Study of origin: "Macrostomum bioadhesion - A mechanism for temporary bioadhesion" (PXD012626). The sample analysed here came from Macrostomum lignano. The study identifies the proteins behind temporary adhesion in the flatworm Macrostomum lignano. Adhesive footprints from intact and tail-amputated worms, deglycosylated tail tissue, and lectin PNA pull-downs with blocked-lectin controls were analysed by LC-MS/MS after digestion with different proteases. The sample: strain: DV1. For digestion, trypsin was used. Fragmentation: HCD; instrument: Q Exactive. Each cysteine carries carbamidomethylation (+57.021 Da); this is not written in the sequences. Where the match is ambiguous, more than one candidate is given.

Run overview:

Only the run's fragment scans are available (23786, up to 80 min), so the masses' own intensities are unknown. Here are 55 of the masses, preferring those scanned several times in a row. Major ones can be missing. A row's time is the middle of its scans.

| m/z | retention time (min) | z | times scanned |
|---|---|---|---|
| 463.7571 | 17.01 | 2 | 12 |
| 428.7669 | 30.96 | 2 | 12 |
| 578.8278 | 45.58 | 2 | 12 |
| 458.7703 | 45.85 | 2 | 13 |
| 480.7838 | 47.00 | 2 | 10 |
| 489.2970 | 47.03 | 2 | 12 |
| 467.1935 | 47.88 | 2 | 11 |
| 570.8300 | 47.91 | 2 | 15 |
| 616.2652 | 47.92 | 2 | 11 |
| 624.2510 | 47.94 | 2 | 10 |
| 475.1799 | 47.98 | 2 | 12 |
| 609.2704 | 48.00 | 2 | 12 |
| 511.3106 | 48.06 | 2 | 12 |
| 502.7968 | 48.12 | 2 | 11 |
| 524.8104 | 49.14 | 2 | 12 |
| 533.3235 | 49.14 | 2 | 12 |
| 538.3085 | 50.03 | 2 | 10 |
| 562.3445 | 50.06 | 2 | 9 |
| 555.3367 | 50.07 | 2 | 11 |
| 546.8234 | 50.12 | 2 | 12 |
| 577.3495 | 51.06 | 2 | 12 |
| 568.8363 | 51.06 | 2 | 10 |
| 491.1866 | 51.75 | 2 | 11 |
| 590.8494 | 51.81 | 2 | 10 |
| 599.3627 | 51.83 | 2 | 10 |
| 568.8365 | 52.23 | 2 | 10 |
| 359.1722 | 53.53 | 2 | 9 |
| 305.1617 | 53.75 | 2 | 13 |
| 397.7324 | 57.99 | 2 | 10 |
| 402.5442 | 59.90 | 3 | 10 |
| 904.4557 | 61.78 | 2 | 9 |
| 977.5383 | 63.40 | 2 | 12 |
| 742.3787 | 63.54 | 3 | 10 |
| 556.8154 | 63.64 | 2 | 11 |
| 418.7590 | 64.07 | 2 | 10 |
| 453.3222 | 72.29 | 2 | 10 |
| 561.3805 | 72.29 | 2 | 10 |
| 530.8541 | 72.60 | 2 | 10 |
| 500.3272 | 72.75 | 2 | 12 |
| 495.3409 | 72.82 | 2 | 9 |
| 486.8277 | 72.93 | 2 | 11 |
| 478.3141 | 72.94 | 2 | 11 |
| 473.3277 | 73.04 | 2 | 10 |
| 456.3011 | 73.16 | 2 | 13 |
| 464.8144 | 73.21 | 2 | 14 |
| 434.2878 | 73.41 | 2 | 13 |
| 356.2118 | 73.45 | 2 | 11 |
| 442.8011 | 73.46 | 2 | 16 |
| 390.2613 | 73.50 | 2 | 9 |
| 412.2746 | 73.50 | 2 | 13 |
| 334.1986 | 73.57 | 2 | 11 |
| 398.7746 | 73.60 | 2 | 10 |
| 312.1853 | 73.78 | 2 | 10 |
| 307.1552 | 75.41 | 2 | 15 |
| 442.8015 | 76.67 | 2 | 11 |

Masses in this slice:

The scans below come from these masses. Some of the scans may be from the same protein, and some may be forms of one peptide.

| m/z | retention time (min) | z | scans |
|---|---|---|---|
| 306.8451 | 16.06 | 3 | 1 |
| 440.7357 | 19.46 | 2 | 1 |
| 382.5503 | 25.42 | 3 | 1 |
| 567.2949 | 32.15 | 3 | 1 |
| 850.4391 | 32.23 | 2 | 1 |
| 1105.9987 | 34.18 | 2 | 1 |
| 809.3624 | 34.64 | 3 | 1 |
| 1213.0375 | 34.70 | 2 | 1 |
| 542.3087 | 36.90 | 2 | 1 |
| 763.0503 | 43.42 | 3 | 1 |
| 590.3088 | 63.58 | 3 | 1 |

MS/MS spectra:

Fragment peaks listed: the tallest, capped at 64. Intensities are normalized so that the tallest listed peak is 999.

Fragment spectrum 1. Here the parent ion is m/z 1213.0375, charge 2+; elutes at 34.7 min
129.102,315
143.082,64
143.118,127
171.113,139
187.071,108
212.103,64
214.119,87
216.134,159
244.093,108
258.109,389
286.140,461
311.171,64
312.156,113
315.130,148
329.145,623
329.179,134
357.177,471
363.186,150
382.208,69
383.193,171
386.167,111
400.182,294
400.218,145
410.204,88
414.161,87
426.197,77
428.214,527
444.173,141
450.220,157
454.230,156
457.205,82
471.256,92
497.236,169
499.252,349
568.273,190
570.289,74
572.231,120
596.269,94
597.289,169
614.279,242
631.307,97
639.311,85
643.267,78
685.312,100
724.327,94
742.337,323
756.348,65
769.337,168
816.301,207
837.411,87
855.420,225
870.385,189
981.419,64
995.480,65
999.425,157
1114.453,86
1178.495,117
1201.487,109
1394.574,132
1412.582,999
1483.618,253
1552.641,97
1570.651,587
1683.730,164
First choice: AVDAAADQISAPNSDETGDFSKTD
Confidence: near certain
Ion assignments:
| m/z | ion |
|---|---|
| 143.082 | internal AA |
| 143.118 | a2 |
| 171.113 | b2 |
| 187.071 | internal DA |
| 212.103 | internal PN |
| 214.119 | internal AAA |
| 216.134 | internal SK |
| 244.093 | internal DQ |
| 258.109 | internal DAA |
| 286.140 | b3 |
| 315.130 | internal ADQ |
| 329.145 | internal DAAA |
| 329.179 | a4 |
| 357.177 | b4 |
| 363.186 | y3 |
| 386.167 | internal AADQ |
| 400.218 | a5 |
| 410.204 | b5-H2O |
| 414.161 | internal PNSD |
| 428.214 | b5 |
| 450.220 | y4 |
| 471.256 | a6 |
| 499.252 | b6 |
| 596.269 | b7-H2O |
| 597.289 | y5 |
| 614.279 | b7 |
| 724.327 | b8-H2O |
| 742.337 | b8 |
| 769.337 | y7 |
| 837.411 | b9-H2O |
| 855.420 | b9 |
| 870.385 | y8 |
| 981.419 | y9-H2O |
| 995.480 | b11-H2O |
| 999.425 | y9 |
| 1114.453 | y10 |
| 1201.487 | y11 |
| 1394.574 | y13-H2O |
| 1412.582 | y13 |
| 1483.618 | y14 |
| 1552.641 | y15-H2O |
| 1570.651 | y15 |
| 1683.730 | y16 |

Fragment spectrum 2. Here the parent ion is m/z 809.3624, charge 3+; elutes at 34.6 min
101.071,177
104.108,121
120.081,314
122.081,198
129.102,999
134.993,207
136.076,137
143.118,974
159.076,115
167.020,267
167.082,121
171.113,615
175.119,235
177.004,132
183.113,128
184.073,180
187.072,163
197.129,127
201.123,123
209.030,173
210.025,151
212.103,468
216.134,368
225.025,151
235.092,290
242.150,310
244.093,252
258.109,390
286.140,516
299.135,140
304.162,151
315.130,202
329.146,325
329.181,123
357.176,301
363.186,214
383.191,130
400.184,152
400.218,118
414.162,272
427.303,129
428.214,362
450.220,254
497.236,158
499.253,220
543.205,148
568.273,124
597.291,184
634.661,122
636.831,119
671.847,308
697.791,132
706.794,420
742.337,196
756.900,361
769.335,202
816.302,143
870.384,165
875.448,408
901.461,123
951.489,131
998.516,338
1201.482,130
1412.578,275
First choice: AVDAAADQISAPNSDETGDFSKTD at M+1
Confidence: near certain
Ion assignments:
| m/z | ion |
|---|---|
| 101.071 | Q immonium |
| 120.081 | F immonium |
| 143.118 | a2 |
| 171.113 | b2 |
| 235.092 | y2 |
| 258.109 | internal DAA |
| 286.140 | b3 |
| 299.135 | internal PNS |
| 315.130 | internal ADQ |
| 329.146 | internal DAAA |
| 329.181 | a4 |
| 357.176 | b4 |
| 363.186 | y3 |
| 400.218 | a5 |
| 414.162 | internal PNSD |
| 428.214 | b5 |
| 450.220 | y4 |
| 499.253 | b6 |
| 543.205 | internal PNSDE |
| 597.291 | y5 |
| 697.791 | y13-H2O^2+ |
| 706.794 | y13^2+ |
| 742.337 | b8 |
| 769.335 | y7 |
| 870.384 | y8 |
| 1201.482 | y11 |
| 1412.578 | y13 |

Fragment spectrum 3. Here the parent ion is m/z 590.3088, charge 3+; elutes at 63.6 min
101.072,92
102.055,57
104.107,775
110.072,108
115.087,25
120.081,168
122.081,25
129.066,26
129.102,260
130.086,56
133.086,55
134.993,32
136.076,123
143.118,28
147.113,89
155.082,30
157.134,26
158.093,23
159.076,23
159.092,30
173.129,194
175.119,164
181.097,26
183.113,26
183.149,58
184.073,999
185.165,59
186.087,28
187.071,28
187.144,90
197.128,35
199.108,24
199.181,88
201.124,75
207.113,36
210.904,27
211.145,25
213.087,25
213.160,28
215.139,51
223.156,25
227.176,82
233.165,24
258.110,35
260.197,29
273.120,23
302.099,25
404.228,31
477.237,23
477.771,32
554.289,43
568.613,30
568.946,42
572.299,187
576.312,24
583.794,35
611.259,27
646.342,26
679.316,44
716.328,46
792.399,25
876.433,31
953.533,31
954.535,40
First choice: VHDAAGQLVTEAEGELK at M+2
Confidence: likely
Ion assignments:
| m/z | ion |
|---|---|
| 101.072 | Q immonium |
| 102.055 | E immonium |
| 110.072 | H immonium |
| 129.102 | y1-H2O |
| 130.086 | y1-NH3 |
| 147.113 | y1 |
| 260.197 | y2 |
| 646.342 | y6 |
| 679.316 | b7 |
| 792.399 | b8 |
| 876.433 | y8 |

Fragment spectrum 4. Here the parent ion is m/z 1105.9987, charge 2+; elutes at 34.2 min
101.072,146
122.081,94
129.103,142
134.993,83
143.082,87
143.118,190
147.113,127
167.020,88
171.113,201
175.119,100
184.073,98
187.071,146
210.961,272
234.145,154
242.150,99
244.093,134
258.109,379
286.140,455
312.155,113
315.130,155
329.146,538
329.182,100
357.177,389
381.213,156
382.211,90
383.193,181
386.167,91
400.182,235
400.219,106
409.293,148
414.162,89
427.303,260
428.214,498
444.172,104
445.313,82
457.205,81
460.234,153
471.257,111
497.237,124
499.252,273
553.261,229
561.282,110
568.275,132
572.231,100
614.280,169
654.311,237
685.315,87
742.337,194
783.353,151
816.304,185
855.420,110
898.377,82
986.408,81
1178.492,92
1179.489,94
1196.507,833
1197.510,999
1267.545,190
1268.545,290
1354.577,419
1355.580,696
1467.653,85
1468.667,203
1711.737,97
First choice: AVDAAADQISAPNSDETGDFSK at M+2
Confidence: near certain
Ion assignments:
| m/z | ion |
|---|---|
| 101.072 | Q immonium |
| 129.103 | y1-H2O |
| 143.082 | internal AA |
| 143.118 | a2 |
| 147.113 | y1 |
| 171.113 | b2 |
| 187.071 | internal DA |
| 234.145 | y2 |
| 242.150 | internal QI |
| 244.093 | internal DQ |
| 258.109 | internal DAA |
| 286.140 | b3 |
| 315.130 | internal ADQ |
| 329.146 | internal DAAA |
| 329.182 | a4 |
| 357.177 | b4 |
| 381.213 | y3 |
| 386.167 | internal AADQ |
| 400.219 | a5 |
| 414.162 | internal PNSD |
| 428.214 | b5 |
| 471.257 | a6 |
| 499.252 | b6 |
| 553.261 | y5 |
| 614.280 | b7 |
| 654.311 | y6 |
| 742.337 | b8 |
| 783.353 | y7 |
| 855.420 | b9 |
| 898.377 | y8 |
| 1178.492 | y11-H2O |
| 1179.489 | y11-NH3 |
| 1196.507 | y11 |
| 1197.510 | y11 13C |
| 1267.545 | y12 |
| 1268.545 | y12 13C |
| 1354.577 | y13 |
| 1355.580 | y13 13C |
| 1467.653 | y14 |
| 1468.667 | y14 13C |

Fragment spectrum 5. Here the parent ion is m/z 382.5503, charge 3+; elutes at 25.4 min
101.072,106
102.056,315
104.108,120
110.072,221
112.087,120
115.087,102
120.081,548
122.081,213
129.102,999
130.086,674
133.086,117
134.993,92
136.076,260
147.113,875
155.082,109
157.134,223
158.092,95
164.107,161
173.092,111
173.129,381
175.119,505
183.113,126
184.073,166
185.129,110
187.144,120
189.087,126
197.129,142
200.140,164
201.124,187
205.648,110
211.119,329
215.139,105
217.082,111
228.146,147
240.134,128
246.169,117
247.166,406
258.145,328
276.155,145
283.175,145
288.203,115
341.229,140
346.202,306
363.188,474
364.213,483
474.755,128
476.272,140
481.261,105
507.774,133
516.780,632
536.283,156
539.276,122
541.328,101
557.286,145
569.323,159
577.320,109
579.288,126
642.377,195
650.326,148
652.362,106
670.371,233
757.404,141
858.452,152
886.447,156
First choice: LARPMTLSEK
Confidence: near certain
Ion assignments:
| m/z | ion |
|---|---|
| 102.056 | E immonium |
| 112.087 | R-NH3 immonium |
| 129.102 | y1-H2O |
| 130.086 | y1-NH3 |
| 147.113 | y1 |
| 157.134 | a2 |
| 173.092 | y3-H2O^2+ |
| 185.129 | b2 |
| 258.145 | y2-H2O |
| 276.155 | y2 |
| 341.229 | b3 |
| 363.188 | y3 |
| 476.272 | y4 |
| 481.261 | y8^2+ |
| 507.774 | y9-H2O^2+ |
| 516.780 | y9^2+ |
| 541.328 | a5 |
| 569.323 | b5 |
| 577.320 | y5 |
| 642.377 | a6 |
| 652.362 | b6-H2O |
| 670.371 | b6 |

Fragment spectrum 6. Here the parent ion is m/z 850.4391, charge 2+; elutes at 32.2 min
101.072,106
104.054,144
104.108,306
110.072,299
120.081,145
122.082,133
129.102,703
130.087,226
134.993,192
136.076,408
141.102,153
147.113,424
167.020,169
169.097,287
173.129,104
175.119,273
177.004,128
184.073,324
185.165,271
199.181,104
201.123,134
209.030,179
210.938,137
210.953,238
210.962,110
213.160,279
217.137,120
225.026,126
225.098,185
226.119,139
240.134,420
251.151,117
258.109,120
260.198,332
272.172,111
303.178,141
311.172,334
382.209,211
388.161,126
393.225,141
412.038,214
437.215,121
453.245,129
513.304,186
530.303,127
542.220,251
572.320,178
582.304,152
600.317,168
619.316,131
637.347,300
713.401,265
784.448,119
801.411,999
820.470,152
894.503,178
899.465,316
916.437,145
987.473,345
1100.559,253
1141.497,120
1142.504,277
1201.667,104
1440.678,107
First choice: VLYSHLADPSNQDIK
Confidence: near certain
Ion assignments:
| m/z | ion |
|---|---|
| 101.072 | Q immonium |
| 110.072 | H immonium |
| 129.102 | y1-H2O |
| 130.087 | y1-NH3 |
| 136.076 | Y immonium |
| 147.113 | y1 |
| 185.165 | a2 |
| 213.160 | b2 |
| 260.198 | y2 |
| 388.161 | internal YSH |
| 437.215 | internal HLAD |
| 542.220 | internal PSNQD |
| 572.320 | a5 |
| 582.304 | b5-H2O |
| 600.317 | b5 |
| 619.316 | y11^2+ |
| 713.401 | b6 |
| 801.411 | y7 |
| 899.465 | b8 |
| 916.437 | y8 |
| 987.473 | y9 |
| 1100.559 | y10 |
| 1440.678 | b13 |

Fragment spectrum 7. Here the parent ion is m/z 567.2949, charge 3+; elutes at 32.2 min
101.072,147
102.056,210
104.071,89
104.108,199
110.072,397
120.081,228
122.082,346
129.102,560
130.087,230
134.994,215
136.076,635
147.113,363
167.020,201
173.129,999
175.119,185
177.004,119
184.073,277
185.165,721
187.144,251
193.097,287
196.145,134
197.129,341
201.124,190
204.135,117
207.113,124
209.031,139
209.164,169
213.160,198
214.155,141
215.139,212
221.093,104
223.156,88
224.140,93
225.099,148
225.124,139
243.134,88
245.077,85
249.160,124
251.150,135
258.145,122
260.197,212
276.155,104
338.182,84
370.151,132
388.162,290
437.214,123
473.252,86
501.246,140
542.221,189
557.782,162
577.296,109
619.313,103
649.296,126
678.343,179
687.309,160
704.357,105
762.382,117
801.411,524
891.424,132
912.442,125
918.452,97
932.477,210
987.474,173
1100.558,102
The same neutral mass as scan 6, in a different charge state and at about the same time. The peaks in common include scan 6's b2, y1, y2, y7, y9, y10 and y11^2+.
First choice: VLYSHLADPSNQDIK
Confidence: near certain
Ion assignments:
| m/z | ion |
|---|---|
| 101.072 | Q immonium |
| 110.072 | H immonium |
| 129.102 | y1-H2O |
| 130.087 | y1-NH3 |
| 136.076 | Y immonium |
| 147.113 | y1 |
| 185.165 | a2 |
| 213.160 | b2 |
| 260.197 | y2 |
| 338.182 | internal SHL |
| 370.151 | internal YSH-H2O |
| 388.162 | internal YSH |
| 437.214 | internal HLAD |
| 501.246 | internal LYSH |
| 542.221 | internal PSNQD |
| 619.313 | y11^2+ |
| 704.357 | y6 |
| 801.411 | y7 |
| 987.474 | y9 |
| 1100.558 | y10 |

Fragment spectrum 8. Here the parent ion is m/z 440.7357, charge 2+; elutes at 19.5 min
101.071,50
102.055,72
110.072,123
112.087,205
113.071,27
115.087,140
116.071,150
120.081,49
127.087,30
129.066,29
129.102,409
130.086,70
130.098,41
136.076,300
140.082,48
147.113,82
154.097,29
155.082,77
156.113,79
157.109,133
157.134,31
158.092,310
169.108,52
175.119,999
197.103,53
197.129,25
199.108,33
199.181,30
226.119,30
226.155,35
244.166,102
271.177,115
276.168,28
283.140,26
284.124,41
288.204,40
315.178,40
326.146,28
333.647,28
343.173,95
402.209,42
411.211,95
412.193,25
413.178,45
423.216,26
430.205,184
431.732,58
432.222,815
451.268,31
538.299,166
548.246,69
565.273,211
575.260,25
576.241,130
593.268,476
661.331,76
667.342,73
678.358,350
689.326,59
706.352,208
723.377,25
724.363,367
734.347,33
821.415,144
First choice: RGESYLR
Confidence: near certain
Ion assignments:
| m/z | ion |
|---|---|
| 102.055 | E immonium |
| 112.087 | R-NH3 immonium |
| 136.076 | Y immonium |
| 157.109 | y1-H2O |
| 158.092 | y1-NH3 |
| 175.119 | y1 |
| 197.103 | b2-NH3 |
| 271.177 | y2-NH3 |
| 288.204 | y2 |
| 315.178 | a3 |
| 326.146 | b3-NH3 |
| 343.173 | b3 |
| 402.209 | a4 |
| 412.193 | b4-H2O |
| 413.178 | b4-NH3 |
| 430.205 | b4 |
| 431.732 | precursor-H2O^2+ |
| 432.222 | precursor-NH3^2+ |
| 451.268 | y3 |
| 538.299 | y4 |
| 565.273 | a5 |
| 575.260 | b5-H2O |
| 576.241 | b5-NH3 |
| 593.268 | b5 |
| 667.342 | y5 |
| 678.358 | a6 |
| 689.326 | b6-NH3 |
| 706.352 | b6 |
| 724.363 | y6 |

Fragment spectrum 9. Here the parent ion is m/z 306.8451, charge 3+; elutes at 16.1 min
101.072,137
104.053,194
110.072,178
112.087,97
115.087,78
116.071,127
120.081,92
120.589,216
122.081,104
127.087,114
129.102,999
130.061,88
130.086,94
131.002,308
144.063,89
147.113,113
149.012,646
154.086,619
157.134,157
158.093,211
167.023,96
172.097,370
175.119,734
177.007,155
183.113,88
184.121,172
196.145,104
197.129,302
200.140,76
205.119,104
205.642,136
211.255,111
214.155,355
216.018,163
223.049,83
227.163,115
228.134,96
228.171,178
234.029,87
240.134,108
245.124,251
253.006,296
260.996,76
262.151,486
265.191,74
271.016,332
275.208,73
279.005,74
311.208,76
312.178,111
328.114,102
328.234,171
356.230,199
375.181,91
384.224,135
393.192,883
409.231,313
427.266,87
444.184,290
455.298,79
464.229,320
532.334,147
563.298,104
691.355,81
First choice: VKQVAMSR
Confidence: near certain
Ion assignments:
| m/z | ion |
|---|---|
| 101.072 | Q immonium |
| 104.053 | M immonium |
| 112.087 | R-NH3 immonium |
| 158.093 | y1-NH3 |
| 175.119 | y1 |
| 228.171 | b2 |
| 245.124 | y2-NH3 |
| 262.151 | y2 |
| 328.234 | a3 |
| 356.230 | b3 |
| 375.181 | y3-H2O |
| 393.192 | y3 |
| 427.266 | internal KQVA |
| 455.298 | b4 |
| 464.229 | y4 |
| 563.298 | y5 |
| 691.355 | y6 |

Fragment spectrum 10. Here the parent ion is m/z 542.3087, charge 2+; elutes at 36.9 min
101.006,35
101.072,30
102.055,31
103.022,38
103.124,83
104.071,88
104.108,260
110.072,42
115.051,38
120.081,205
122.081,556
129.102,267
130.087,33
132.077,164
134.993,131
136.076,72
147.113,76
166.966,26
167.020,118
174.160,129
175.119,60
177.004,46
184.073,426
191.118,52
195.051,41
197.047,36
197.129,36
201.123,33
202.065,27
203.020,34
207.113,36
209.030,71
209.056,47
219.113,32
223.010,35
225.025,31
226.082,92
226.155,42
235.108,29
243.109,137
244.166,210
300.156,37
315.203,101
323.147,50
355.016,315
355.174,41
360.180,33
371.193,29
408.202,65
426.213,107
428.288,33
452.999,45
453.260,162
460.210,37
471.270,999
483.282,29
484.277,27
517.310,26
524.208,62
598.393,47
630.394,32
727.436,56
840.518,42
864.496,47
First choice: no confident match
Some peaks fit a peptide that may have been co-isolated: NQLEGIIAPK (2+, m/z 541.81): y1 147.113, b2 243.109, y2 244.166, y3 315.203, y4 428.288, y6 598.393, y7 727.436, y8 840.518

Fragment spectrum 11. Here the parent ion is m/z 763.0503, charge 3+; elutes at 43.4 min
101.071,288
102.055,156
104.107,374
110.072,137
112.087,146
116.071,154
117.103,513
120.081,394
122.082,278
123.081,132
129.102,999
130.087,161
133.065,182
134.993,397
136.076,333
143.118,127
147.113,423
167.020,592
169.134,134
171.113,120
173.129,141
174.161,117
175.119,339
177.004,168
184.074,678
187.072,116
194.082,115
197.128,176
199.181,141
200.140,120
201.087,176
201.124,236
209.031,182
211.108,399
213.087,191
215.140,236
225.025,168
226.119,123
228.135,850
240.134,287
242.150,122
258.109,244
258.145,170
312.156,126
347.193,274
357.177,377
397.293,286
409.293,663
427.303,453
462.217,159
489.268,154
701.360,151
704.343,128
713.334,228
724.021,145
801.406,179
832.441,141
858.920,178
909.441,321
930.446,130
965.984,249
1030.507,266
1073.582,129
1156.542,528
First choice: VQELTDAEAEQLQKELDAEK
Confidence: near certain
Ion assignments:
| m/z | ion |
|---|---|
| 101.071 | Q immonium |
| 102.055 | E immonium |
| 129.102 | y1-H2O |
| 130.087 | y1-NH3 |
| 147.113 | y1 |
| 200.140 | a2 |
| 211.108 | b2-NH3 |
| 228.135 | b2 |
| 258.145 | y2-H2O |
| 347.193 | y3 |
| 357.177 | b3 |
| 462.217 | y4 |
| 701.360 | y12^2+ |
| 704.343 | y6 |
| 801.406 | y14^2+ |
| 832.441 | y7 |
| 858.920 | y15^2+ |
| 909.441 | y16^2+ |
| 965.984 | y17^2+ |
| 1030.507 | y18^2+ |
| 1073.582 | y9 |

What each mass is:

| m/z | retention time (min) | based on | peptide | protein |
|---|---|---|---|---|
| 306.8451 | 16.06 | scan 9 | VKQVAMSR | Aconitate hydratase, mitochondrial (A0A1I8GD75) |
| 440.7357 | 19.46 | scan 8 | RGESYLR | Aconitate hydratase, mitochondrial (A0A1I8GD75) |
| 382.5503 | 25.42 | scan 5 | LARPMTLSEK | Aconitate hydratase, mitochondrial (A0A1I8GD75) |
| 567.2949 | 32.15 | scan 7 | VLYSHLADPSNQDIK | Aconitate hydratase, mitochondrial (A0A1I8GD75) |
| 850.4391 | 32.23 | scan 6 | VLYSHLADPSNQDIK | Aconitate hydratase, mitochondrial (A0A1I8GD75) |
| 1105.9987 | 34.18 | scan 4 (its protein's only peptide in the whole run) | AVDAAADQISAPNSDETGDFSK at M+2 | Uncharacterized protein (A0A267G8C8) (rests on one peptide) |
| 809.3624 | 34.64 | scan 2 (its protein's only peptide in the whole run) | AVDAAADQISAPNSDETGDFSKTD at M+1 | Uncharacterized protein (A0A267G8C8) (rests on one peptide) |
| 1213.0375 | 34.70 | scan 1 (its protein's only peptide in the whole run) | AVDAAADQISAPNSDETGDFSKTD | Uncharacterized protein (A0A267G8C8) (rests on one peptide) |
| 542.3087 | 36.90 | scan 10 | unlabelled | - |
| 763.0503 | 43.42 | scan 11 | VQELTDAEAEQLQKELDAEK | Nuclear migration protein nudC (A0A267FD95) |
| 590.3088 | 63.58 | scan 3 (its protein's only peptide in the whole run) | VHDAAGQLVTEAEGELK at M+2 (uncertain) | Uncharacterized protein (A0A267G8C8), if the peptide is right (rests on one peptide) |

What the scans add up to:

- Scans 1, 2 and 4: 2 peptides of Uncharacterized protein (BOX15_Mlig010854g1, A0A267G8C8). These scans cover residues 176-199 of its 199 residues. Scan 3 may belong here too.
- Scans 5, 6, 7, 8 and 9: 4 peptides of Aconitate hydratase, mitochondrial (A0A1I8GD75). These scans cover residues 46-53 and 76-107 of its 800 residues.